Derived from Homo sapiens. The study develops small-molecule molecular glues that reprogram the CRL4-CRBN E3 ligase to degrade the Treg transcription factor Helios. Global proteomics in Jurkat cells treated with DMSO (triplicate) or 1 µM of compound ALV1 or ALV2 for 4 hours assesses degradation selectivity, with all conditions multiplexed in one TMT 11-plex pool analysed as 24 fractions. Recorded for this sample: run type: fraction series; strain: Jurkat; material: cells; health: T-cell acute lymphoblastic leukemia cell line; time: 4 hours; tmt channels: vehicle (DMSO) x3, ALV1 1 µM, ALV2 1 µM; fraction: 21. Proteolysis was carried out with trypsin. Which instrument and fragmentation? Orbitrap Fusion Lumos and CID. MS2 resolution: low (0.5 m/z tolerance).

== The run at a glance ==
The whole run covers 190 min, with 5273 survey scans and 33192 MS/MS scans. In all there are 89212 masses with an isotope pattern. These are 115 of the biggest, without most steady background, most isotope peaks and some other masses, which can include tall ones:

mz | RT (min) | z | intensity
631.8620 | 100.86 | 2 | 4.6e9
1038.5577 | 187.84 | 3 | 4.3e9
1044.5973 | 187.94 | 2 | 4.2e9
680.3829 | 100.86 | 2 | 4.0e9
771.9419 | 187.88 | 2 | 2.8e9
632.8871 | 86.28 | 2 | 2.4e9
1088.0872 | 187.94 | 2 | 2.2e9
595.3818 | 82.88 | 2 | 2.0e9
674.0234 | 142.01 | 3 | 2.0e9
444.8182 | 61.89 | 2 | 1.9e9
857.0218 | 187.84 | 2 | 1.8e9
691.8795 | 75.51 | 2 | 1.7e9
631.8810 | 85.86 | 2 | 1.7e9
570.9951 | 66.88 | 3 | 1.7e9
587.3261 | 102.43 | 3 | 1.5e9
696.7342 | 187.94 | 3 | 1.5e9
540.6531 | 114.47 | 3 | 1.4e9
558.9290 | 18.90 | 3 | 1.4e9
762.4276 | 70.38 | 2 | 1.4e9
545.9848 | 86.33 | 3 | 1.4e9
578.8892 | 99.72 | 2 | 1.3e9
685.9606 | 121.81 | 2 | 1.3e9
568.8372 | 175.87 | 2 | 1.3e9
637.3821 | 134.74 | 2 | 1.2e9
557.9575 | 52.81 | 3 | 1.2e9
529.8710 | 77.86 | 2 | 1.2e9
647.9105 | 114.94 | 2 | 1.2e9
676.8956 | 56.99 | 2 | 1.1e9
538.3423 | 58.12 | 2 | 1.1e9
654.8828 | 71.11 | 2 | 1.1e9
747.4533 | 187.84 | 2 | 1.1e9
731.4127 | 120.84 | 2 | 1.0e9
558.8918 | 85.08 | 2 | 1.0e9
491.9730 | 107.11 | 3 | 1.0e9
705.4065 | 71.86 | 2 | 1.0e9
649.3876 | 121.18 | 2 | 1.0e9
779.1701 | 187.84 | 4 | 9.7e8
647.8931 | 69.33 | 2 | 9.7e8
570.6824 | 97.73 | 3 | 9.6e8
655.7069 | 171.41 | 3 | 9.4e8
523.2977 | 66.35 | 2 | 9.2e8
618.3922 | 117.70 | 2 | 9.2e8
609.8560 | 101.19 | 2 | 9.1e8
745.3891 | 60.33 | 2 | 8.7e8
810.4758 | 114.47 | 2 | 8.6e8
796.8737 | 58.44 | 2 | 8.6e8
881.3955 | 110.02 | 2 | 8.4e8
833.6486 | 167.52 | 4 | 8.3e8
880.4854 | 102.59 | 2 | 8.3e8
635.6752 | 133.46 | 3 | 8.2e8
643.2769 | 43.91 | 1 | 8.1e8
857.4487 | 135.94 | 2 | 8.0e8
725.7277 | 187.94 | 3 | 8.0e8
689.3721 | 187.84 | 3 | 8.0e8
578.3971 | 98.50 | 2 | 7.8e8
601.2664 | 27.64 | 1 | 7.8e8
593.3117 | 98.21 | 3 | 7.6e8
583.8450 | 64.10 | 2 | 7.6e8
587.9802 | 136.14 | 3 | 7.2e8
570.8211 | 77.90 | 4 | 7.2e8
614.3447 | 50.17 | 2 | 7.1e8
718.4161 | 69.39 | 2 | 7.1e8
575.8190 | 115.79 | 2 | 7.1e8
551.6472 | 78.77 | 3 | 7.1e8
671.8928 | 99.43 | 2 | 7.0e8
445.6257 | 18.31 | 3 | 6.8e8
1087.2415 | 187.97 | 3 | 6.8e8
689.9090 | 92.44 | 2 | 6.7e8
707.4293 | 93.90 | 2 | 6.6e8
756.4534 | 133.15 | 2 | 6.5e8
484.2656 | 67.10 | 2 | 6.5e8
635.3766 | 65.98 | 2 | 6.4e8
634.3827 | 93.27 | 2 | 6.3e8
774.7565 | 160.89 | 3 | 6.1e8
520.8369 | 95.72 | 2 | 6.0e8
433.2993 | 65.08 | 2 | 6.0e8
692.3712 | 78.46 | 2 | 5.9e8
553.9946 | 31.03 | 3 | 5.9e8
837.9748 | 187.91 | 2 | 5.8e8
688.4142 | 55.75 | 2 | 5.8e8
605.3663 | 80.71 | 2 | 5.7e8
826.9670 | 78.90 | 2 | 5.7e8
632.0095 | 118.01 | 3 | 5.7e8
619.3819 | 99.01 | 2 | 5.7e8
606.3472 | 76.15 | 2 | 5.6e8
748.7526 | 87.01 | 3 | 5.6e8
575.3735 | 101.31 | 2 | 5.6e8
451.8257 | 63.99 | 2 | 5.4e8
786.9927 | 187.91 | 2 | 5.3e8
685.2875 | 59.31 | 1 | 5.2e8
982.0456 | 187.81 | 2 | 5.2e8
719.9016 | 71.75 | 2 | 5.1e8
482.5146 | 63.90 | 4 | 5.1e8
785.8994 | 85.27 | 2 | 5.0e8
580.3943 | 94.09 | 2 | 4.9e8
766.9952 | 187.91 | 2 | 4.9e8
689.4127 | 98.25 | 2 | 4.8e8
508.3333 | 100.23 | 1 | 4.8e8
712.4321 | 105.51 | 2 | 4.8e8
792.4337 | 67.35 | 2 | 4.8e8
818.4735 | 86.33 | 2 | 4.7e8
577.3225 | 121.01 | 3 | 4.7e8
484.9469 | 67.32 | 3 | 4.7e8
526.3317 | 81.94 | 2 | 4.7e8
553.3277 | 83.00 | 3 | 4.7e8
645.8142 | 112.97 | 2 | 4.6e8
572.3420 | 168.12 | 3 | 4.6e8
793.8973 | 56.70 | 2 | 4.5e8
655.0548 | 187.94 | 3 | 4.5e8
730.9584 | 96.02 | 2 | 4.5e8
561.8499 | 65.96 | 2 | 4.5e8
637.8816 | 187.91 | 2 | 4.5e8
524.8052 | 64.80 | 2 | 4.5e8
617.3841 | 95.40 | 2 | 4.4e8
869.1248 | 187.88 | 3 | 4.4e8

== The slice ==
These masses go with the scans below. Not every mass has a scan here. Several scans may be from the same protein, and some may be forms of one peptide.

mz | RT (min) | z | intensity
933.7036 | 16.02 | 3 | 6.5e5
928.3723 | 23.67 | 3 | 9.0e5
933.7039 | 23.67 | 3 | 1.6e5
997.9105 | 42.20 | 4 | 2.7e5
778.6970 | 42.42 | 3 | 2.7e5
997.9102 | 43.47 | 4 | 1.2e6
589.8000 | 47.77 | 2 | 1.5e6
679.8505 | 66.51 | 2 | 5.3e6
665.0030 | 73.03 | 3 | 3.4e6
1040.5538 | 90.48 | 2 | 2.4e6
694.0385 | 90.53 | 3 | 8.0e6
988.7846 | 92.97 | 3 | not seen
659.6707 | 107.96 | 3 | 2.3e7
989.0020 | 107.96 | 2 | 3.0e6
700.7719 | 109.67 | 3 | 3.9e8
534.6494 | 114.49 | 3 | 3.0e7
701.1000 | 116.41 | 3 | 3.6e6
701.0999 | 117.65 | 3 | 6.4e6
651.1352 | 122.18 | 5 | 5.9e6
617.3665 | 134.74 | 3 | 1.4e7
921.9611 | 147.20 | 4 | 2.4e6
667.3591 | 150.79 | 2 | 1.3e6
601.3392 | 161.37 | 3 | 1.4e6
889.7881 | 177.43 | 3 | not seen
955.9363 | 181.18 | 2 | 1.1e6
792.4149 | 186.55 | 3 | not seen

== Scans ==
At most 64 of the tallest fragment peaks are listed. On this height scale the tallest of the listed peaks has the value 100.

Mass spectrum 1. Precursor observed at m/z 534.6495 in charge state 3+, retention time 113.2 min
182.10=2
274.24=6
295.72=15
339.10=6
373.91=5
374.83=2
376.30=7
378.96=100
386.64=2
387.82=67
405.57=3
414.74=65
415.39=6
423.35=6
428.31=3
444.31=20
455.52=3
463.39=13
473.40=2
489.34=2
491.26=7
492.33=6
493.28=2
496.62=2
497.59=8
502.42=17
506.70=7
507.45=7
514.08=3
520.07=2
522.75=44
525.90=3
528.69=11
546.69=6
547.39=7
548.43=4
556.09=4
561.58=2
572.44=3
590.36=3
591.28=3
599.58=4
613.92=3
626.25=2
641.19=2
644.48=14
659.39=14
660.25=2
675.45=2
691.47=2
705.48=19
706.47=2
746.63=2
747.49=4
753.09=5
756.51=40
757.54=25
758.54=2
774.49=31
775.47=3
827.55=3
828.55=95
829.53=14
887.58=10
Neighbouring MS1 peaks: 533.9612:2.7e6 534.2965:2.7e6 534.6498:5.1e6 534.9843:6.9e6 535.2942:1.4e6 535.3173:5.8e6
Call: no confident match

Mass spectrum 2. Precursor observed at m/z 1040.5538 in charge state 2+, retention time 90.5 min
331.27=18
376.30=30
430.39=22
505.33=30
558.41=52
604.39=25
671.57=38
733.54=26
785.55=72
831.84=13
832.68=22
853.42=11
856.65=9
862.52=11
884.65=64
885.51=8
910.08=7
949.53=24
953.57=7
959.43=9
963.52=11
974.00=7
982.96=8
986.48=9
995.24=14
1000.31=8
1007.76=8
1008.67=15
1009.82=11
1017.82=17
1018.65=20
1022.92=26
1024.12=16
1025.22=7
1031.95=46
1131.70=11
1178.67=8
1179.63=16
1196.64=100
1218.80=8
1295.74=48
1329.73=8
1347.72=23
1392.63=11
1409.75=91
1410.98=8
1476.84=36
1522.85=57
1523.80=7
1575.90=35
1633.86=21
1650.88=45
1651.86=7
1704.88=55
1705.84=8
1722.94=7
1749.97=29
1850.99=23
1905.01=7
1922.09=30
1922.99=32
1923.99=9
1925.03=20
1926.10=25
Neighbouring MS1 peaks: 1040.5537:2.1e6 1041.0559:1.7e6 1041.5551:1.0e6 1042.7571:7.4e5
Call: (+229.16)-TVQLNVC(+57.02)SSEEVEK(+229.16) (99%)
Protein: D-beta-hydroxybutyrate dehydrogenase, mitochondrial (BDH1, Q02338)
Matched peaks: 331.27 [b1+], 376.30 [y1+], 430.39 [b2+], 505.33 [y2+], 558.41 [b3+], 604.39 [y3+], 671.57 [b4+], 733.54 [y4+], 785.55 [b5+], 856.65 [a6+], 862.52 [y5+], 884.65 [b6+], 885.51 [b6+ M+1], 949.53 [y6+], 1018.65 [y7-H2O+], 1031.95 [prec-H2O++], 1131.70 [b8+], 1178.67 [y8-H2O+], 1179.63 [y8-NH3+], 1196.64 [y8+], 1218.80 [b9+], 1295.74 [y9+], 1329.73 [b10-H2O+], 1347.72 [b10+], 1392.63 [y10-NH3+], 1409.75 [y10+], 1476.84 [b11+], 1522.85 [y11+], 1523.80 [y11+ M+1], 1575.90 [b12+], 1633.86 [y12-NH3+], 1650.88 [y12+], 1651.86 [y12+ M+1], 1704.88 [b13+], 1705.84 [b13+ M+1], 1749.97 [y13+]

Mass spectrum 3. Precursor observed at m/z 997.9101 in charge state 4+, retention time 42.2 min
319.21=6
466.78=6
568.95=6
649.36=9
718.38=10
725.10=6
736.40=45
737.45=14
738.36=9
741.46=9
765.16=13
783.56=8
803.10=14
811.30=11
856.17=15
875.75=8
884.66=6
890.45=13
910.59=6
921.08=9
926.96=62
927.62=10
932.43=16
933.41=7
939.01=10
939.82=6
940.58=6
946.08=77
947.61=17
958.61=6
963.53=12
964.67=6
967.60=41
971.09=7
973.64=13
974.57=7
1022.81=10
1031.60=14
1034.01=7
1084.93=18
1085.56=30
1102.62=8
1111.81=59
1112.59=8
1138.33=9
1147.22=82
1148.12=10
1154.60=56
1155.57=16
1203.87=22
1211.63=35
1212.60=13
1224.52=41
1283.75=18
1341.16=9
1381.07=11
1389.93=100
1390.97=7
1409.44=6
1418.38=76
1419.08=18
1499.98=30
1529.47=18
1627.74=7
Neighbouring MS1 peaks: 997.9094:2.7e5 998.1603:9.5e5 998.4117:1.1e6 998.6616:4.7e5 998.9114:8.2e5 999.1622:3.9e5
Call: (+229.16)-VC(+57.02)C(+57.02)SPGTYGPDC(+57.02)LAC(+57.02)QGGSQRPC(+57.02)SGN(+0.98)GHC(+57.02)SGDGSR (95%)
Protein: Protein disulfide isomerase CRELD2 (CRELD2, Q6UXH1)
Matched peaks: 319.21 [y3+], 466.78 [y9++], 649.36 [b3+], 718.38 [b4-H2O+], 725.10 [y14++], 736.40 [b4+], 737.45 [b4+ M+1], 741.46 [y21+++], 765.16 [y22+++], 803.10 [y15++ or y23+++], 856.17 [y24+++], 884.66 [b14++], 890.45 [b6+], 910.59 [y17++], 926.96 [y26+++], 932.43 [y9+], 933.41 [y9+ M+1], 939.01 [y18++], 946.08 [y27+++], 958.61 [y19-H2O++], 963.53 [a7+], 967.60 [y19++], 973.64 [b7-H2O+], 974.57 [b7-H2O+ M+1], 1031.60 [y20++], 1034.01 [y29+++], 1085.56 [b18++], 1102.62 [y21-H2O++], 1111.81 [y21++], 1147.22 [y22++], 1154.60 [b8+], 1155.57 [b8+ M+1], 1203.87 [y23++], 1211.63 [b9+], 1212.60 [b9+ M+1], 1224.52 [b32+++], 1283.75 [y24++], 1341.16 [y25++], 1389.93 [y26++], 1418.38 [y27++], 1499.98 [y28++], 1529.47 [b26++]

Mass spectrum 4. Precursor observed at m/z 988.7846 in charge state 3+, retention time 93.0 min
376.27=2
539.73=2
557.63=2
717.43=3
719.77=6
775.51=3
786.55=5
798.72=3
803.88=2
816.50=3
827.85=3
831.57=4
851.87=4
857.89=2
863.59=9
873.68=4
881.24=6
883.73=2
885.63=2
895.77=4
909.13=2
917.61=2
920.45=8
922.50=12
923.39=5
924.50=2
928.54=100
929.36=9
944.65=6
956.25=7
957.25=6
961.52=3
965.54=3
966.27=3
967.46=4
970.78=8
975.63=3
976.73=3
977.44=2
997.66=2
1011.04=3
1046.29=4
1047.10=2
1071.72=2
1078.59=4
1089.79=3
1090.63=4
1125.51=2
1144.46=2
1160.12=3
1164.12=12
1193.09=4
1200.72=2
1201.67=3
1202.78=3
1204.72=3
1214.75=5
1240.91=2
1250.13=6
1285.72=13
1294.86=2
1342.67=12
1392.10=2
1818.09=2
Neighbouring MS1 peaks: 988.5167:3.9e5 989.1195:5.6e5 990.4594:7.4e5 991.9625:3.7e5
Call: (+229.16)-EAEHGPEVSSGEGTENQPDFTAANVY (99%)
Protein: Mdm2-binding protein (MTBP, Q96DY7)
Matched peaks: 539.73 [b8++], 863.59 [b15++], 920.45 [b16++], 928.54 [b25+++], 961.52 [b7-H2O+], 997.66 [y9+], 1078.59 [b8+], 1090.63 [b19++], 1125.51 [y10+], 1164.12 [b20++], 1214.75 [b21++], 1250.13 [b22++], 1285.72 [b23++], 1342.67 [b24++], 1392.10 [b25++]

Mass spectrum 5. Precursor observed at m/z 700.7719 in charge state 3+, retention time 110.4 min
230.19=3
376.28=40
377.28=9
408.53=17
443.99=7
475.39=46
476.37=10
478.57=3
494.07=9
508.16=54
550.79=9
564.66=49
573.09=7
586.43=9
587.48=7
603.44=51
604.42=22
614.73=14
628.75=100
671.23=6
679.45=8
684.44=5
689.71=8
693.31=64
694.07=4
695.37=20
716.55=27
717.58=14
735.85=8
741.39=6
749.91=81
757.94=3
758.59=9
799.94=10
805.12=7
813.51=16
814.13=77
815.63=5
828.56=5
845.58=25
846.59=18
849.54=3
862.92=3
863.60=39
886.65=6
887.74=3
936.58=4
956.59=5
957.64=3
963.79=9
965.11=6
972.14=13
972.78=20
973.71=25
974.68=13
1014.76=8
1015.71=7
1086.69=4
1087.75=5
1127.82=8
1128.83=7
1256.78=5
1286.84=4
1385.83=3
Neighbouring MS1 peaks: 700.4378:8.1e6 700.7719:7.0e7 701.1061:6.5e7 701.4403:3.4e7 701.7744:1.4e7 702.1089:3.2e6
Call: (+229.16)-K(+229.16)VEAQLQELQVK(+229.16) (99%)
Protein: Myosin-9 (MYH9, P35579)
Matched peaks: 376.28 [y1+], 377.28 [y1+ M+1], 408.53 [b3++], 443.99 [b4++], 475.39 [y2+], 476.37 [y2+ M+1], 508.16 [b5++], 564.66 [b6++], 586.43 [y3-NH3+], 587.48 [b1+], 603.44 [y3+], 604.42 [y3+ M+1], 628.75 [b7++], 693.31 [b8++], 716.55 [y4+], 717.58 [y4+ M+1], 749.91 [b9++], 757.94 [y11++], 813.51 [b10++], 815.63 [b3+], 828.56 [y5-NH3+], 845.58 [y5+], 846.59 [y5+ M+1], 862.92 [b11++], 886.65 [b4+], 887.74 [b4+ M+1], 956.59 [y6-NH3+], 957.64 [y6-NH3+ M+1], 973.71 [y6+], 974.68 [y6+ M+1], 1014.76 [b5+], 1086.69 [y7+], 1127.82 [b6+], 1128.83 [b6+ M+1]

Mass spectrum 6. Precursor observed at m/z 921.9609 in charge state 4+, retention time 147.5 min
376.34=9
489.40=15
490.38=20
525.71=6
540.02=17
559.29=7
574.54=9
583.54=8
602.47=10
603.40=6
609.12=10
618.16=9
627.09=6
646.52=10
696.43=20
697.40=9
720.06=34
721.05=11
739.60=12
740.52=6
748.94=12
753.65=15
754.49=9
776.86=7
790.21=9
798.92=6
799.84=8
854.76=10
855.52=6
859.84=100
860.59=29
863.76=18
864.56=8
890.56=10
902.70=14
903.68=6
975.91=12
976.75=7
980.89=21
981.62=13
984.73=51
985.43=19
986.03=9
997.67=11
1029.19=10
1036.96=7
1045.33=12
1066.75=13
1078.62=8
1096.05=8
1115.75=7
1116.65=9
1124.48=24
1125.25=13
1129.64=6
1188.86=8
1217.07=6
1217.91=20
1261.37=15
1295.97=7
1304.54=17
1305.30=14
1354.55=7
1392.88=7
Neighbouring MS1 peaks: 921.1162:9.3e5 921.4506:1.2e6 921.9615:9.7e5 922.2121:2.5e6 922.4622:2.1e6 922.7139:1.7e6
Relative to scan 4, the neutral mass is about 720.48 Da heavier. Recurring here: scan 4's b8+, b8++ and b15++.
Call: (+229.16)-EAEHGPEVSSGEGTENQPDFTAANVYHLLK(+229.16) (99%)
Protein: Mdm2-binding protein (MTBP, Q96DY7)
Matched peaks: 376.34 [y1+], 489.40 [y2+], 490.38 [b7++], 540.02 [b8++], 559.29 [b3+], 583.54 [b9++], 602.47 [y3+], 627.09 [b10++], 696.43 [b4+], 697.40 [b4+ M+1], 720.06 [b12++], 739.60 [y4+], 740.52 [y4+ M+1], 753.65 [y11++], 798.92 [b14++], 859.84 [y13++], 863.76 [b15++], 902.70 [y5+], 903.68 [y5+ M+1], 980.89 [y15++], 984.73 [b17++], 1045.33 [y16++], 1078.62 [b8+], 1115.75 [y7+], 1124.48 [y18++], 1188.86 [y19++], 1217.07 [y20++], 1304.54 [y22++]

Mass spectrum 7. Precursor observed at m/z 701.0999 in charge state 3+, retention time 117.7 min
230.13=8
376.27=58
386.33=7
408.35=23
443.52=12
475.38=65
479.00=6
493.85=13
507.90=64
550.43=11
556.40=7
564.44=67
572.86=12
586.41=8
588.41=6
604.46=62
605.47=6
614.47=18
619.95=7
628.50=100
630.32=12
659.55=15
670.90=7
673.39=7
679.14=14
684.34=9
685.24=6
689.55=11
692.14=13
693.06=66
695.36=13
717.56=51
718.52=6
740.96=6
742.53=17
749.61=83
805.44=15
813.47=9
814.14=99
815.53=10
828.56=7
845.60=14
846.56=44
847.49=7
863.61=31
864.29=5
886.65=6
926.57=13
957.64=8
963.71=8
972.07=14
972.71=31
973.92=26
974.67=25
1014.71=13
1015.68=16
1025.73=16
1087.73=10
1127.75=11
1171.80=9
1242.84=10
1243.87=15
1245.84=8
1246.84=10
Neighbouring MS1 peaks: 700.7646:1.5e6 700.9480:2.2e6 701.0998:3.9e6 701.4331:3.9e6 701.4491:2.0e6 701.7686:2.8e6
Against scan 5, this peptide measures about 0.98 Da heavier. Recurring here: scan 5's b5++, b6+, b6++, b7++, b8++, b9++, y1+ and y2+.
Call: (+229.16)-K(+229.16)VEAQLQELQ(+0.98)VK(+229.16) (99%)
Protein: Myosin-9 (MYH9, P35579)
Matched peaks: 376.27 [y1+], 408.35 [b3++], 475.38 [y2+], 479.00 [y6-H2O++], 507.90 [b5++], 564.44 [b6++], 586.41 [y3-H2O+], 604.46 [y3+], 605.47 [y3+ M+1], 628.50 [b7++], 693.06 [b8++], 695.36 [prec-H2O+++], 717.56 [y4+], 718.52 [y4+ M+1], 749.61 [b9++], 814.14 [b10++], 815.53 [b3+], 828.56 [y5-H2O+], 846.56 [y5+], 847.49 [y5+ M+1], 863.61 [b11++], 886.65 [b4+], 957.64 [y6-NH3+], 974.67 [y6+], 1014.71 [b5+], 1087.73 [y7+], 1127.75 [b6+]

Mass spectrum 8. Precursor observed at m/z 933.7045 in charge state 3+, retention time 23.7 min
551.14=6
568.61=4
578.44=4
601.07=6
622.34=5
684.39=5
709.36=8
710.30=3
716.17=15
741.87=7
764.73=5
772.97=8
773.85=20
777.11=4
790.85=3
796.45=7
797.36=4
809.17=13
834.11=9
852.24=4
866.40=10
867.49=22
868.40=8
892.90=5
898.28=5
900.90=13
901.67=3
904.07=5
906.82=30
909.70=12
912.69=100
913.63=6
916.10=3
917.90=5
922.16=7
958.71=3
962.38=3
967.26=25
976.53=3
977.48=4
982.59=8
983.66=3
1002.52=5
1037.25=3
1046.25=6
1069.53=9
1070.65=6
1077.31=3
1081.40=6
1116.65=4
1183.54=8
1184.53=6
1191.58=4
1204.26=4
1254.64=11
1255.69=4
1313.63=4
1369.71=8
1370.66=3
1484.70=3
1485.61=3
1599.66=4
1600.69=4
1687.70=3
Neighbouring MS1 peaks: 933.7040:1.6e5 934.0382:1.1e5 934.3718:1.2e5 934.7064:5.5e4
Call: (+229.16)-YESYGM(+15.99)HSDDDANSDASSAC(+57.02)SER (99%)
Protein: Isoform 3 of CLIP-associating protein 2 (CLASP2, O75122-3) (or a close relative)
Matched peaks: 622.34 [y5+], 709.36 [y6+], 710.30 [y6+ M+1], 716.17 [b10++], 796.45 [y7+], 797.36 [y7+ M+1], 809.17 [b12++], 867.49 [y8+], 868.40 [y8+ M+1], 909.70 [b14++], 912.69 [y17++], 967.26 [b15++], 976.53 [b6+], 982.59 [y9+], 983.66 [y9+ M+1], 1002.52 [b16++], 1046.25 [b17++], 1069.53 [y10+], 1070.65 [y10+ M+1], 1183.54 [y11+], 1184.53 [y11+ M+1], 1204.26 [y22++], 1254.64 [y12+], 1255.69 [y12+ M+1], 1369.71 [y13+], 1370.66 [y13+ M+1], 1484.70 [y14+], 1485.61 [y14+ M+1], 1599.66 [y15+], 1600.69 [y15+ M+1]

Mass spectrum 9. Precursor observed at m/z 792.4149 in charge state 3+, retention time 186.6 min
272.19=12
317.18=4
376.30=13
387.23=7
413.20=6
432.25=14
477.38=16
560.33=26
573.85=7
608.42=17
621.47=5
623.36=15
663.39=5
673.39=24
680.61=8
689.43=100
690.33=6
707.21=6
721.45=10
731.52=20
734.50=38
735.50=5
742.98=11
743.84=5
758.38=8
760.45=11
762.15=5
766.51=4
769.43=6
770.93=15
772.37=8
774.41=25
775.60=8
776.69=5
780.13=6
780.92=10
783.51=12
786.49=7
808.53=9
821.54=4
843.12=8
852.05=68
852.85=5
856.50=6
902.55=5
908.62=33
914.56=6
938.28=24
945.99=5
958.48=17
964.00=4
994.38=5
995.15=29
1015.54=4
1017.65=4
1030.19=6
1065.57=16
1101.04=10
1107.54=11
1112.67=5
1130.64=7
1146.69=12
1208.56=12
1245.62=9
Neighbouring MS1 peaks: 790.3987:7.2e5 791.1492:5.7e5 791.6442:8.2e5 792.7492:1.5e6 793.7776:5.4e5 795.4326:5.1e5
Call: (+229.16)-YVQ(+0.98)LPADEVDTQLLQDAAR (95%)
Protein: U6 snRNA-associated Sm-like protein LSm2 (LSM2, Q9Y333)
Matched peaks: 317.18 [y3+], 432.25 [y4+], 560.33 [y5+], 621.47 [b3+], 623.36 [b9++], 673.39 [y6+], 731.52 [b11++], 734.50 [b4+], 735.50 [b4+ M+1], 769.43 [y7-NH3+], 821.54 [y15++], 843.12 [b13-H2O++], 852.05 [b13++], 902.55 [b6+], 908.62 [b14++], 914.56 [y8+], 1015.54 [y9+], 1017.65 [b7+], 1030.19 [b16++], 1065.57 [b17++], 1101.04 [b18++], 1130.64 [y10+], 1146.69 [b8+], 1245.62 [b9+]

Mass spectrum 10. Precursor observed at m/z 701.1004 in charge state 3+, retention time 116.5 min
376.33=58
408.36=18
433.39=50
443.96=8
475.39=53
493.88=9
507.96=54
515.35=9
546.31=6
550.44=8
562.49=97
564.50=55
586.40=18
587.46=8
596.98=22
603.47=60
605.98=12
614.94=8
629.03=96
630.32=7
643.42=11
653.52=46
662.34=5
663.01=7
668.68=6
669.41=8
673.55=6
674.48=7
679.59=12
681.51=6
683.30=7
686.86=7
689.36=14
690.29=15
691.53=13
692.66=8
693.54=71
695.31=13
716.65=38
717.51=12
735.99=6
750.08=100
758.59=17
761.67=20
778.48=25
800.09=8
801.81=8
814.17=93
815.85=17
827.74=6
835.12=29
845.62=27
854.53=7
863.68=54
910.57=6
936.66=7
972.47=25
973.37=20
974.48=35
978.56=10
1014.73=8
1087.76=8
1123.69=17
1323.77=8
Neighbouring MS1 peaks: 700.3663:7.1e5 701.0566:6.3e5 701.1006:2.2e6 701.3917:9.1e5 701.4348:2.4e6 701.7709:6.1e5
Same precursor as scan 7. A modification may sit on another residue here, which would move the fragments between the two sites. Recurring here: that scan's b8++, b9++, b10++, b11++, y1+, y2+, y6+ and y7+.
Call: (+229.16)-K(+229.16)VEAQLQ(+0.98)ELQVK(+229.16) (95%)
Protein: Myosin-9 (MYH9, P35579)
Matched peaks: 376.33 [y1+], 408.36 [b3++], 443.96 [b4++], 475.39 [y2+], 507.96 [b5++], 564.50 [b6++], 586.40 [y3-NH3+], 603.47 [y3+], 629.03 [b7++], 668.68 [b2-H2O+], 693.54 [b8++], 695.31 [prec-H2O+++], 716.65 [y4+], 717.51 [y4+ M+1], 750.08 [b9++], 814.17 [b10++], 845.62 [y5+], 854.53 [b11-H2O++], 863.68 [b11++], 974.48 [y6+], 1014.73 [b5+], 1087.76 [y7+]

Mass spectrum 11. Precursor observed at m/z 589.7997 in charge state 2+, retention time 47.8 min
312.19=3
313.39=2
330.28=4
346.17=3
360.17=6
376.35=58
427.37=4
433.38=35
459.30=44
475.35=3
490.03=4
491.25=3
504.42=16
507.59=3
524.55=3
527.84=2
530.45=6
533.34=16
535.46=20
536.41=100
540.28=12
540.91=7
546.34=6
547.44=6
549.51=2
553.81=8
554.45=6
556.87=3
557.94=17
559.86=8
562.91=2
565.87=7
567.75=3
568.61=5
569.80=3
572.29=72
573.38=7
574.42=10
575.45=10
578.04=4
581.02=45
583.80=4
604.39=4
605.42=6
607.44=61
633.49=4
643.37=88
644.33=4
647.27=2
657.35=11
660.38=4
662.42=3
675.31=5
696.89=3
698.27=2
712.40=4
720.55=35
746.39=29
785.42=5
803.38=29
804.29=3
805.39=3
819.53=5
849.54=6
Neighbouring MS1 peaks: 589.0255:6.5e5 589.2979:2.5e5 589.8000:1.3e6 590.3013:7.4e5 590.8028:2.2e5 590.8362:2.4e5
Call: (+42.01)-ASEELAC(+57.02)K(+229.16) (99%)
Protein: EF-hand domain-containing protein D1 (EFHD1, Q9BUP0)
Matched peaks: 312.19 [b3-H2O+], 330.28 [b3+], 376.35 [y1+], 459.30 [b4+], 533.34 [y7++], 536.41 [y2+], 572.29 [b5+], 573.38 [b5+ M+1], 581.02 [prec-H2O++], 607.44 [y3+], 643.37 [b6+], 644.33 [b6+ M+1], 720.55 [y4+], 785.42 [b7-H2O+], 803.38 [b7+], 804.29 [b7+ M+1], 849.54 [y5+]

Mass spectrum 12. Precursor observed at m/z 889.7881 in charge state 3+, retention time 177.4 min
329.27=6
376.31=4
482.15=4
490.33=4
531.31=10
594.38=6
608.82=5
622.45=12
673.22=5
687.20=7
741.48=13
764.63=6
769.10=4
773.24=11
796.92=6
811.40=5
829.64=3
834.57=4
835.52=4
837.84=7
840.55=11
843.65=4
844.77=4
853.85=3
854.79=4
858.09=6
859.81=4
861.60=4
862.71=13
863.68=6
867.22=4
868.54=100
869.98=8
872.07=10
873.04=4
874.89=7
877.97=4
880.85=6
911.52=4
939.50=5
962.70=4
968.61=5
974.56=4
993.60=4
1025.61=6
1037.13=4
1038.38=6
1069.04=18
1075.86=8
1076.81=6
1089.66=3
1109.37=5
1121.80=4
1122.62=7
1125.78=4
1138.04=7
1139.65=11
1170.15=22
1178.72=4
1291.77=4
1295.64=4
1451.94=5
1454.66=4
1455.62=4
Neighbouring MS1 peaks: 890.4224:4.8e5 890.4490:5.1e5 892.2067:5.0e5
Call: (+229.16)-VPPVLQVLHC(+57.02)GDESM(+15.99)LDIGGER at M+1 (99%)
Protein: Probable ATP-dependent RNA helicase DDX41 (DDX41, Q9UJV9)
Matched peaks: 329.27 [b1+], 531.31 [y5+], 622.45 [b4+], 741.48 [y7-H2O+], 773.24 [b12++], 872.07 [b14-H2O++], 962.70 [b7+], 993.60 [y9+], 1069.04 [b17++], 1075.86 [b8+], 1076.81 [b8+ M+1], 1122.62 [y10+], 1454.66 [y13+], 1455.62 [y13+ M+1]

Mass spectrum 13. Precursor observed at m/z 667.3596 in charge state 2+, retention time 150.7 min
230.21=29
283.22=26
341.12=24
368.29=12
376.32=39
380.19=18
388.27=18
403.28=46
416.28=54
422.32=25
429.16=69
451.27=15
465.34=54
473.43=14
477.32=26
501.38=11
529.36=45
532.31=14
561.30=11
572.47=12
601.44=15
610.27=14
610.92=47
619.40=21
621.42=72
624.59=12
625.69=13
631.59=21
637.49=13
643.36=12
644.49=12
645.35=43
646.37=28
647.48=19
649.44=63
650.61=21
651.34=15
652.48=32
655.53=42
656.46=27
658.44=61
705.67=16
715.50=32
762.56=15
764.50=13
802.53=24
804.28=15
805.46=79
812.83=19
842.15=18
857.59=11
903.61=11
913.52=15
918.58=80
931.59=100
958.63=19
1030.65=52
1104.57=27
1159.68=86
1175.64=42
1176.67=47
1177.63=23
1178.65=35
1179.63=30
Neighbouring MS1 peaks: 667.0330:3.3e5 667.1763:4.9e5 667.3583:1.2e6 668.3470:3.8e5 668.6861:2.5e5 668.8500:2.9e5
Call: (+229.16)-WLWSEVER (99%)
Protein: Threonine--tRNA ligase 2, cytoplasmic (TARS3, A2RTX5)
Matched peaks: 388.27 [a1+], 403.28 [y3+], 416.28 [b1+], 501.38 [a2+], 529.36 [b2+], 532.31 [y4+], 619.40 [y5+], 658.44 [prec-H2O++], 715.50 [b3+], 802.53 [b4+], 805.46 [y6+], 903.61 [a5+], 913.52 [b5-H2O+], 918.58 [y7+], 931.59 [b5+], 1030.65 [b6+], 1159.68 [b7+]

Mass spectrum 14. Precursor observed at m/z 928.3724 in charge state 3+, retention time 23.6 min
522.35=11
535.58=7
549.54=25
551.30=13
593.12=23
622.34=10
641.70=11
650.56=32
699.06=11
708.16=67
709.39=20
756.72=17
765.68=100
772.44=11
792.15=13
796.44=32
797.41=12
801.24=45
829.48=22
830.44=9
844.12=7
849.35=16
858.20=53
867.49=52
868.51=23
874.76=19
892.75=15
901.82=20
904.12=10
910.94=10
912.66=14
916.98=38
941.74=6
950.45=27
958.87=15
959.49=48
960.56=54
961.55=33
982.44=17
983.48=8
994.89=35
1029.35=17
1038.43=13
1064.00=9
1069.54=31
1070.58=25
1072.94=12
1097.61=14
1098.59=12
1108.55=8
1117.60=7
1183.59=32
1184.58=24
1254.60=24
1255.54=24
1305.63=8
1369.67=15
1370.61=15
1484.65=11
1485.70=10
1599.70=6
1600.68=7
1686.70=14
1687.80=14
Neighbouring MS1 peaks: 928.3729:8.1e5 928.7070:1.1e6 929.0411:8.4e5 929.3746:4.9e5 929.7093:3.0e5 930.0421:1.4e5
Against scan 8, the neutral mass is about 16.00 Da lighter. The peaks in common include that scan's y9+, y10+, y11+, y12+, y13+, y14+, y15+ and y17++. Shifted by that mass, divided by the ion's charge: scan 8's b6+ to 960.56, b10++ to 708.16, b12++ to 801.24, b14++ to 901.82, b15++ to 958.87.
Call: (+229.16)-YESYGMHSDDDANSDASSAC(+57.02)SER (99%)
Protein: Isoform 3 of CLIP-associating protein 2 (CLASP2, O75122-3) (or a close relative)
Matched peaks: 522.35 [b2+], 535.58 [y10++], 549.54 [b7++], 551.30 [y4+], 593.12 [b8++], 622.34 [y5+], 650.56 [b9++], 708.16 [b10++], 709.39 [y6+], 765.68 [b11++], 772.44 [b4+], 796.44 [y7+], 797.41 [y7+ M+1], 801.24 [b12++], 829.48 [b5+], 830.44 [b5+ M+1], 844.12 [y16++], 858.20 [b13++], 867.49 [y8+], 868.51 [y8+ M+1], 901.82 [b14++], 912.66 [y17++], 958.87 [b15++], 960.56 [b6+], 961.55 [b6+ M+1], 982.44 [y9+], 983.48 [y9+ M+1], 994.89 [b16++], 1069.54 [y10+], 1070.58 [y10+ M+1], 1097.61 [b7+], 1098.59 [b7+ M+1], 1183.59 [y11+], 1254.60 [y12+], 1255.54 [y12+ M+1], 1369.67 [y13+], 1370.61 [y13+ M+1], 1484.65 [y14+], 1485.70 [y14+ M+1], 1599.70 [y15+], 1686.70 [y16+], 1687.80 [y16+ M+1]

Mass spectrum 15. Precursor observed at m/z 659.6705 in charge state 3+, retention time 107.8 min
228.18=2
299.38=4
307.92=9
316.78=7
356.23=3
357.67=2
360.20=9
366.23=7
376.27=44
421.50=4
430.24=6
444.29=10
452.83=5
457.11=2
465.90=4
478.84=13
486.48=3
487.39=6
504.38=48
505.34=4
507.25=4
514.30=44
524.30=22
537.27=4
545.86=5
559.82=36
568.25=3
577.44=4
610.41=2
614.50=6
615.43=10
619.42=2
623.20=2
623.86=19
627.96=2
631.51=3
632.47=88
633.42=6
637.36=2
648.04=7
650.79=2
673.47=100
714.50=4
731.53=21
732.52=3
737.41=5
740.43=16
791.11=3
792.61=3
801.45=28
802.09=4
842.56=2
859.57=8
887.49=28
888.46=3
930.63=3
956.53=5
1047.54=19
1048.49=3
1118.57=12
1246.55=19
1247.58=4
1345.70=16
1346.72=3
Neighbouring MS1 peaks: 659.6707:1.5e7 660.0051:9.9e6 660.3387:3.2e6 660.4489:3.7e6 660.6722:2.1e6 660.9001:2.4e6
Call: (+229.16)-SMEYFC(+57.02)AQVQQK(+229.16) (99%)
Protein: Isoform 3 of CLIP-associating protein 2 (CLASP2, O75122-3)
Matched peaks: 316.78 [y3++], 376.27 [y1+], 444.29 [b5++], 465.90 [y6++], 486.48 [y2-H2O+], 487.39 [y2-NH3+], 504.38 [y2+], 505.34 [y2+ M+1], 524.30 [b6++], 545.86 [y7++], 559.82 [b7++], 577.44 [b3+], 614.50 [y3-H2O+], 619.42 [y8++], 623.86 [b8++], 632.47 [y3+], 633.42 [y3+ M+1], 673.47 [b9++], 714.50 [y4-NH3+], 731.53 [y4+], 732.52 [y4+ M+1], 737.41 [b10++], 740.43 [b4+], 792.61 [b11-H2O++], 801.45 [b11++], 859.57 [y5+], 887.49 [b5+], 888.46 [b5+ M+1], 930.63 [y6+], 1047.54 [b6+], 1048.49 [b6+ M+1], 1118.57 [b7+], 1246.55 [b8+], 1247.58 [b8+ M+1], 1345.70 [b9+], 1346.72 [b9+ M+1]

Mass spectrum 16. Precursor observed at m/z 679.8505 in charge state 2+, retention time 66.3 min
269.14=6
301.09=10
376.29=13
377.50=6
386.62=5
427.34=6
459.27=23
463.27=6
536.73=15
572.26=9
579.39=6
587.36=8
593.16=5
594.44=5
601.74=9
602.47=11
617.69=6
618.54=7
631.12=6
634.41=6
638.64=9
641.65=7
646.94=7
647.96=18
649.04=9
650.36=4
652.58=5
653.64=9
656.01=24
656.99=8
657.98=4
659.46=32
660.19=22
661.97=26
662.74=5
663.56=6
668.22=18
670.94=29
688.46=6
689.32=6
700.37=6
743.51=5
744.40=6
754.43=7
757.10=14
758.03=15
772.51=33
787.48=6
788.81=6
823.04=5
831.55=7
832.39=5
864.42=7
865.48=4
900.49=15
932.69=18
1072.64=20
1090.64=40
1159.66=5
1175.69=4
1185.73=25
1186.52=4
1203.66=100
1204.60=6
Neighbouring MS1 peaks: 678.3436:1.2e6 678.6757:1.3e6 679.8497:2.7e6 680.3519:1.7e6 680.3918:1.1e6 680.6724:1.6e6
Call: (+229.16)-NDLSIC(+57.02)GTLH (99%)
Protein: U6 snRNA-associated Sm-like protein LSm2 (LSM2, Q9Y333)
Matched peaks: 269.14 [y2+], 427.34 [y4+], 459.27 [b2+], 572.26 [b3+], 587.36 [y5+], 659.46 [b4+], 670.94 [prec-H2O++], 700.37 [y6+], 754.43 [b5-H2O+], 772.51 [b5+], 787.48 [y7+], 900.49 [y8+], 1072.64 [b8-H2O+], 1090.64 [b8+], 1175.69 [a9+], 1185.73 [b9-H2O+], 1203.66 [b9+], 1204.60 [b9+ M+1]

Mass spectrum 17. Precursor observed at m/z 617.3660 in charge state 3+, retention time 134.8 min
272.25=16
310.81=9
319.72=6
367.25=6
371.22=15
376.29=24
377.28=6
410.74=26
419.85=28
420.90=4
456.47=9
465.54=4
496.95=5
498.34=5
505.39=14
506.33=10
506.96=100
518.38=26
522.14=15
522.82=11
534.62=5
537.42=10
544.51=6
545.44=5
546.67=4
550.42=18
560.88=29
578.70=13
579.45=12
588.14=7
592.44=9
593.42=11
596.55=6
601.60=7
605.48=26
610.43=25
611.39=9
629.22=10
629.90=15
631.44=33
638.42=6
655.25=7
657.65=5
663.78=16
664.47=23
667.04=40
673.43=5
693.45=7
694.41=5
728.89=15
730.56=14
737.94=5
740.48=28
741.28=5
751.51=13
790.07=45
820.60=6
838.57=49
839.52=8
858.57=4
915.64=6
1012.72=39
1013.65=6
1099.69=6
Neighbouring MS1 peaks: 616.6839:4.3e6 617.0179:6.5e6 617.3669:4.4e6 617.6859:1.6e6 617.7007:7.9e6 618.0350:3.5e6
Call: (+229.16)-HAVTLSPGQVLFVPR (99%)
Protein: HSPB1-associated protein 1 (HSPBAP1, Q96EW2)
Matched peaks: 272.25 [y2+], 319.72 [b4++], 367.25 [b1+], 371.22 [y3+], 376.29 [b5++], 419.85 [b6++], 496.95 [b8++], 506.96 [y9++], 518.38 [y4+], 537.42 [b3+], 550.42 [y10++], 560.88 [b9++], 610.43 [b10++ or a4+], 631.44 [y5+], 638.42 [b4+], 657.65 [y12++], 667.04 [b11++], 730.56 [y6+], 740.48 [b12++], 751.51 [b5+], 790.07 [b13++], 820.60 [b6-H2O+], 838.57 [b6+ or b14++], 858.57 [y7+], 915.64 [y8+], 1012.72 [y9+], 1013.65 [y9+ M+1], 1099.69 [y10+]

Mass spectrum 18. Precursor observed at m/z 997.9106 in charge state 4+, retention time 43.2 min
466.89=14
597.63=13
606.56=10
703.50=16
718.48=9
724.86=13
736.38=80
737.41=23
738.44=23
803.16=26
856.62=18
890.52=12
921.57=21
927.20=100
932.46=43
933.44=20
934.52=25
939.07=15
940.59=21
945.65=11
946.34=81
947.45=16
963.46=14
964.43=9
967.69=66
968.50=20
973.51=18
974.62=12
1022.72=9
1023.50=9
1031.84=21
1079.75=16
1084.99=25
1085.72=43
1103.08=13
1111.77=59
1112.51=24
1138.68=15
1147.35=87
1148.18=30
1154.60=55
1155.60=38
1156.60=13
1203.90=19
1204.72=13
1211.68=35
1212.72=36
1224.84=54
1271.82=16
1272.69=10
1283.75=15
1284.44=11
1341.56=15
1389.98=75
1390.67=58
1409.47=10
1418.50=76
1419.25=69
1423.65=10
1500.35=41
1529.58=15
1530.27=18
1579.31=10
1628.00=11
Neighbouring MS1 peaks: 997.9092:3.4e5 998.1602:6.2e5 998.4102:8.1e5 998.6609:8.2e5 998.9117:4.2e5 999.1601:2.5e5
Same precursor as scan 3. Shared peaks include scan 3's y19++, y20++, y21++, y22++, y23++, y24++, y26++ and y27++.
Call: (+229.16)-VC(+57.02)C(+57.02)SPGTYGPDC(+57.02)LAC(+57.02)QGGSQRPC(+57.02)SGN(+0.98)GHC(+57.02)SGDGSR (80%); or something unlisted (20%)
Protein: Protein disulfide isomerase CRELD2 (CRELD2, Q6UXH1), if the peptide is right
Matched peaks: 466.89 [y9++], 718.48 [b4-H2O+], 724.86 [y14++], 736.38 [b4+], 737.41 [b4+ M+1], 803.16 [y15++ or y23+++], 890.52 [b6+], 932.46 [y9+], 933.44 [y9+ M+1], 939.07 [y18++], 967.69 [y19++], 973.51 [b7-H2O+], 974.62 [b7-H2O+ M+1], 1031.84 [y20++], 1085.72 [b18++], 1111.77 [y21++], 1147.35 [y22++], 1154.60 [b8+], 1155.60 [b8+ M+1], 1203.90 [y23++], 1211.68 [b9+], 1283.75 [y24++], 1389.98 [y26++], 1390.67 [b23-H2O++], 1418.50 [y27++], 1423.65 [b11+], 1529.58 [b26++]

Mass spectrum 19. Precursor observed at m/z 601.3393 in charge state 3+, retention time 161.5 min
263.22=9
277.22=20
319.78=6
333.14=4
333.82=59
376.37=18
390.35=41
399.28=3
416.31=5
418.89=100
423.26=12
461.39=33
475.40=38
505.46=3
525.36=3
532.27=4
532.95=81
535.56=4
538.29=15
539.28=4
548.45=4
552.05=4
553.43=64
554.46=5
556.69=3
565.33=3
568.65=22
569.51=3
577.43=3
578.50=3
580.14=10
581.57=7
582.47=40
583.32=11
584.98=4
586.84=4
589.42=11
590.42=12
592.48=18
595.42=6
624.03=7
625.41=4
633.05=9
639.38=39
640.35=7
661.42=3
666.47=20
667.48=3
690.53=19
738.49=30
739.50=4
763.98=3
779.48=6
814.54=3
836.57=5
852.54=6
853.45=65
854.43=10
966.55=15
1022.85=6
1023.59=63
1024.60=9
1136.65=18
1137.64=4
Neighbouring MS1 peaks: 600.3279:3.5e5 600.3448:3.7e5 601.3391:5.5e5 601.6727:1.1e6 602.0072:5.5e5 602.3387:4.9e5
Call: (+229.16)-VSHLLGIN(+0.98)VTDFTR (98%)
Protein: Myosin-9 (MYH9, P35579)
Matched peaks: 277.22 [b3++], 333.82 [b4++], 390.35 [b5++], 416.31 [b2+], 418.89 [b6++], 423.26 [y3+], 475.40 [b7++], 525.36 [a3+], 532.95 [b8++], 538.29 [y4+], 539.28 [y4+ M+1], 553.43 [b3+], 554.46 [b3+ M+1], 568.65 [y10++], 582.47 [b9++], 625.41 [y11++], 633.05 [b10++], 639.38 [y5+], 640.35 [y5+ M+1], 666.47 [b4+], 667.48 [b4+ M+1], 690.53 [b11++], 738.49 [y6+], 739.50 [y6+ M+1], 763.98 [b12++], 779.48 [b5+], 814.54 [b13++], 836.57 [b6+], 853.45 [y7+], 854.43 [y7+ M+1], 966.55 [y8+], 1023.59 [y9+], 1024.60 [y9+ M+1], 1136.65 [y10+], 1137.64 [y10+ M+1]

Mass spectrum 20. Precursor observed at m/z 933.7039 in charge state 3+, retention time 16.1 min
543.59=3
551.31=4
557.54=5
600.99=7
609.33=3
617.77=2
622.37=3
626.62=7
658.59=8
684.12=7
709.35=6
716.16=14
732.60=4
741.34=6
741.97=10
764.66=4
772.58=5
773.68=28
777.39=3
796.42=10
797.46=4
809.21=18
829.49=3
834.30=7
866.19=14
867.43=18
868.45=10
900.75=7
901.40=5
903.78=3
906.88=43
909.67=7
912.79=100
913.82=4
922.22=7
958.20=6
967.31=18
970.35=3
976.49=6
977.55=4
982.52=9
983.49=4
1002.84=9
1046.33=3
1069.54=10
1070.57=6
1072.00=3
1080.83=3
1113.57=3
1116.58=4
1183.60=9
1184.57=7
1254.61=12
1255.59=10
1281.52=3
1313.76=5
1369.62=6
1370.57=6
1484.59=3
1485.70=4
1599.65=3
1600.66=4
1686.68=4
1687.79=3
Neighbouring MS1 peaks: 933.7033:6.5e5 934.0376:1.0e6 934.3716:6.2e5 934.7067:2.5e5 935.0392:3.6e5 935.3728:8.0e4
Same precursor as scan 8, but 8 min earlier. The peaks in common include scan 8's y9+, y10+, y11+, y12+, y13+, y14+, y15+ and y17++.
Call: (+229.16)-YESYGM(+15.99)HSDDDANSDASSAC(+57.02)SER (99%)
Protein: Isoform 3 of CLIP-associating protein 2 (CLASP2, O75122-3) (or a close relative)
Matched peaks: 551.31 [y4+], 557.54 [b7++], 600.99 [b8++], 609.33 [b3+], 622.37 [y5+], 709.35 [y6+], 716.16 [b10++], 772.58 [b4+], 773.68 [b11++], 796.42 [y7+], 797.46 [y7+ M+1], 809.21 [b12++], 829.49 [b5+], 866.19 [b13++], 867.43 [y8+], 868.45 [y8+ M+1], 909.67 [b14++], 912.79 [y17++], 967.31 [b15++], 976.49 [b6+], 977.55 [b6+ M+1], 982.52 [y9+], 983.49 [y9+ M+1], 1002.84 [b16++], 1069.54 [y10+], 1070.57 [y10+ M+1], 1113.57 [b7+], 1183.60 [y11+], 1184.57 [y11+ M+1], 1254.61 [y12+], 1255.59 [y12+ M+1], 1369.62 [y13+], 1370.57 [y13+ M+1], 1484.59 [y14+], 1599.65 [y15+], 1686.68 [y16+], 1687.79 [y16+ M+1]

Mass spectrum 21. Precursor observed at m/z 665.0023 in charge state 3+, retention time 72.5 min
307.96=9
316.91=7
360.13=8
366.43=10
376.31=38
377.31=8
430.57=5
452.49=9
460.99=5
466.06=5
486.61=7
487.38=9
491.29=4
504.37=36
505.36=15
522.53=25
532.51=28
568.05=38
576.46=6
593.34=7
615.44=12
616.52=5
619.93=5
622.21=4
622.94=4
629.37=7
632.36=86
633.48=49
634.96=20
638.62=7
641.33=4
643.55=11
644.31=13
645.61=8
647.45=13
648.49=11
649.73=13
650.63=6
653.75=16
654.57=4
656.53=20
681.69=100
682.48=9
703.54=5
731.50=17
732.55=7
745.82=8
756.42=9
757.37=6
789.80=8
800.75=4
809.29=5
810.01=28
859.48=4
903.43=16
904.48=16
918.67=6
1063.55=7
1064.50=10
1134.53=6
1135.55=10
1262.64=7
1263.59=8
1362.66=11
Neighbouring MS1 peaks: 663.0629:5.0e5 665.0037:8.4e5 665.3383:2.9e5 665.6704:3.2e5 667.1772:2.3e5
Against scan 15, this peptide measures about 16.00 Da heavier. Recurring here: scan 15's y1+, y2+, y3+, y3++, y4+, y5+ and y6++. Moved by the same mass, divided by the ion's charge: scan 15's b3+ to 593.34, b5+ to 903.43, b5++ to 452.49, b6+ to 1063.55, b6++ to 532.51.
Call: (+229.16)-SM(+15.99)EYFC(+57.02)AQVQQK(+229.16) (99%)
Protein: Isoform 3 of CLIP-associating protein 2 (CLASP2, O75122-3)
Matched peaks: 316.91 [y3++], 366.43 [y4++], 376.31 [y1+], 377.31 [y1+ M+1], 452.49 [b5++], 466.06 [y6++], 487.38 [y2-NH3+], 504.37 [y2+], 505.36 [y2+ M+1], 532.51 [b6++], 568.05 [b7++], 593.34 [b3+], 615.44 [y3-NH3+], 616.52 [y3-NH3+ M+1], 622.94 [b8-H2O++], 632.36 [y3+], 681.69 [b9++], 731.50 [y4+], 732.55 [y4+ M+1], 756.42 [b4+ or y10-H2O++], 859.48 [y5+], 903.43 [b5+], 1063.55 [b6+], 1134.53 [b7+], 1262.64 [b8+]

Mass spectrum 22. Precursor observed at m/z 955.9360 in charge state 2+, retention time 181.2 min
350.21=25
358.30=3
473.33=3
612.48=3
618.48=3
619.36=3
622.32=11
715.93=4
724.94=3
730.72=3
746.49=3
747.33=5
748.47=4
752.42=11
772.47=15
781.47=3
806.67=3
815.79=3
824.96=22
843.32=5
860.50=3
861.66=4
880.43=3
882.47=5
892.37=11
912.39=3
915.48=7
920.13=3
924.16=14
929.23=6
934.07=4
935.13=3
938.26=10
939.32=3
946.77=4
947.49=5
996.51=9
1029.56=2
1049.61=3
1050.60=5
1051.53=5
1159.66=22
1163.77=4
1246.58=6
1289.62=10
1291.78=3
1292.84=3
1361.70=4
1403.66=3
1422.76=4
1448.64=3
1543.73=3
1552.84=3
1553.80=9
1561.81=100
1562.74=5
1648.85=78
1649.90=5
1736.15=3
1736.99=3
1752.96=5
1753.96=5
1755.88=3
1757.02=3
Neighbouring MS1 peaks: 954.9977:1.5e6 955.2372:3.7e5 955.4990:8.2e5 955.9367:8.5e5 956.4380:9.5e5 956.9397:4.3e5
Call: (+229.16)-DYNPYNYSDSISPF (99%)
Protein: Isoform 3 of CLIP-associating protein 2 (CLASP2, O75122-3) (or a close relative)
Matched peaks: 350.21 [y3+], 622.32 [b3+], 752.42 [y7+], 882.47 [b5+], 915.48 [y8+], 996.51 [b6+], 1029.56 [y9+], 1159.66 [b7+], 1246.58 [b8+], 1289.62 [y11+], 1361.70 [b9+], 1403.66 [y12+], 1448.64 [b10+], 1543.73 [b11-H2O+], 1561.81 [b11+], 1562.74 [b11+ M+1], 1648.85 [b12+], 1649.90 [b12+ M+1]

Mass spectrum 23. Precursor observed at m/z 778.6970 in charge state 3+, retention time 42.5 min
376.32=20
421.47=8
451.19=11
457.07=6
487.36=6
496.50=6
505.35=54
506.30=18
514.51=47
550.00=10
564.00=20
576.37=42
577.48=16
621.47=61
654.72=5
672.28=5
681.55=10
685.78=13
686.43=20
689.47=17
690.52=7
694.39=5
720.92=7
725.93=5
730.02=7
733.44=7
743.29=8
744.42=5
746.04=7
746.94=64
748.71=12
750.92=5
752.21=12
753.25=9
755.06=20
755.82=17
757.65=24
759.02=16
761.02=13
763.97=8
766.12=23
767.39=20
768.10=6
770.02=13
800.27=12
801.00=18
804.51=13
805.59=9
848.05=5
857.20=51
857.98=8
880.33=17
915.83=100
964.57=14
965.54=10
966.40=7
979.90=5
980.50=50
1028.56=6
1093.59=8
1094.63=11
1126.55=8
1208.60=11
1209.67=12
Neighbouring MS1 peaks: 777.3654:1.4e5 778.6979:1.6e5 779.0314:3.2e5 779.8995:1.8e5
Call: (+229.16)-EHGQC(+57.02)ADVDEC(+57.02)S(+27.99)LAEK(+229.16) (90%)
Protein: Protein disulfide isomerase CRELD2 (CRELD2, Q6UXH1)
Matched peaks: 376.32 [y1+], 421.47 [b5++], 487.36 [y2-H2O+], 505.35 [y2+], 506.30 [y2+ M+1], 514.51 [b7++], 564.00 [b8++], 576.37 [y3+], 577.48 [y3+ M+1], 621.47 [b9++], 685.78 [b10++], 689.47 [y4+], 690.52 [y4+ M+1], 766.12 [b11++], 804.51 [y5+], 915.83 [b14++], 964.57 [y6+], 965.54 [y6+ M+1], 1093.59 [y7+], 1126.55 [b8+], 1208.60 [y8+]

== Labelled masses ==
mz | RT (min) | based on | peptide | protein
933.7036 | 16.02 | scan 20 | (+229.16)-YESYGM(+15.99)HSDDDANSDASSAC(+57.02)SER | CLASP2 (or a close relative)
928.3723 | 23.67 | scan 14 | (+229.16)-YESYGMHSDDDANSDASSAC(+57.02)SER | CLASP2 (or a close relative)
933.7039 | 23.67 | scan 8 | (+229.16)-YESYGM(+15.99)HSDDDANSDASSAC(+57.02)SER | CLASP2 (or a close relative)
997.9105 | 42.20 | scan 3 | (+229.16)-VC(+57.02)C(+57.02)SPGTYGPDC(+57.02)LAC(+57.02)QGGSQRPC(+57.02)SGN(+0.98)GHC(+57.02)SGDGSR | CRELD2
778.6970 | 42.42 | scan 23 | (+229.16)-EHGQC(+57.02)ADVDEC(+57.02)S(+27.99)LAEK(+229.16) | CRELD2
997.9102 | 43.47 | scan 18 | (+229.16)-VC(+57.02)C(+57.02)SPGTYGPDC(+57.02)LAC(+57.02)QGGSQRPC(+57.02)SGN(+0.98)GHC(+57.02)SGDGSR (uncertain) | CRELD2, if the peptide is right
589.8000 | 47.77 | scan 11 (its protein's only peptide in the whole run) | (+42.01)-ASEELAC(+57.02)K(+229.16) | EFHD1 (rests on one peptide)
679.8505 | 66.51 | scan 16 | (+229.16)-NDLSIC(+57.02)GTLH | LSM2
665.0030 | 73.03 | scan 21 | (+229.16)-SM(+15.99)EYFC(+57.02)AQVQQK(+229.16) | CLASP2
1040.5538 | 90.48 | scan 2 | (+229.16)-TVQLNVC(+57.02)SSEEVEK(+229.16) | BDH1
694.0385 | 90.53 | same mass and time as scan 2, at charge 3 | (+229.16)-TVQLNVC(+57.02)SSEEVEK(+229.16) | BDH1
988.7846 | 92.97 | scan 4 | (+229.16)-EAEHGPEVSSGEGTENQPDFTAANVY | MTBP
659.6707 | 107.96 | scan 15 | (+229.16)-SMEYFC(+57.02)AQVQQK(+229.16) | CLASP2
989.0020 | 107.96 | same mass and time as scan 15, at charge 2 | (+229.16)-SMEYFC(+57.02)AQVQQK(+229.16) | CLASP2
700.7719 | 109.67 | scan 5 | (+229.16)-K(+229.16)VEAQLQELQVK(+229.16) | MYH9
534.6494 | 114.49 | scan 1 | unknown | -
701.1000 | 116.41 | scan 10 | (+229.16)-K(+229.16)VEAQLQ(+0.98)ELQVK(+229.16) | MYH9
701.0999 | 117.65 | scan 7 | (+229.16)-K(+229.16)VEAQLQELQ(+0.98)VK(+229.16) | MYH9
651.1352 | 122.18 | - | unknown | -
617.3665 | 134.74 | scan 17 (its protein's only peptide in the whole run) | (+229.16)-HAVTLSPGQVLFVPR | HSPBAP1 (rests on one peptide)
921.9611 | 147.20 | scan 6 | (+229.16)-EAEHGPEVSSGEGTENQPDFTAANVYHLLK(+229.16) | MTBP
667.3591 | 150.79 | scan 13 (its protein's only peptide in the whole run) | (+229.16)-WLWSEVER | TARS3 (rests on one peptide)
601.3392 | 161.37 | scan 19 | (+229.16)-VSHLLGIN(+0.98)VTDFTR | MYH9
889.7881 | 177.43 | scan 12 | (+229.16)-VPPVLQVLHC(+57.02)GDESM(+15.99)LDIGGER at M+1 | DDX41
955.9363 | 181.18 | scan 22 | (+229.16)-DYNPYNYSDSISPF | CLASP2 (or a close relative)
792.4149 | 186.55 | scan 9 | (+229.16)-YVQ(+0.98)LPADEVDTQLLQDAAR | LSM2

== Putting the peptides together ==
- Scans 3 and 23: 2 peptides of Protein disulfide isomerase CRELD2 (CRELD2, Q6UXH1). These scans cover residues 126-160 and 284-299 of its 353 residues. Scan 18 may belong here too.
- Scans 4 and 6: 2 peptides of Mdm2-binding protein (MTBP, Q96DY7). These scans cover residues 22-51 of its 904 residues.
- Scans 5, 7, 10 and 19: 2 peptides of Myosin-9 (MYH9, P35579). These scans cover residues 374-387 and 1249-1260 of its 1960 residues.
- Scans 8, 14, 15, 20, 21 and 22: 3 peptides of Isoform 3 of CLIP-associating protein 2 (CLASP2, O75122-3). These scans cover residues 5-16, 835-857 and 1239-1252 of its 1515 residues. 2 of the peptides could also come from a close relative.
- Scans 9 and 16: 2 peptides of U6 snRNA-associated Sm-like protein LSm2 (LSM2, Q9Y333). These scans cover residues 21-30 and 69-87 of its 95 residues.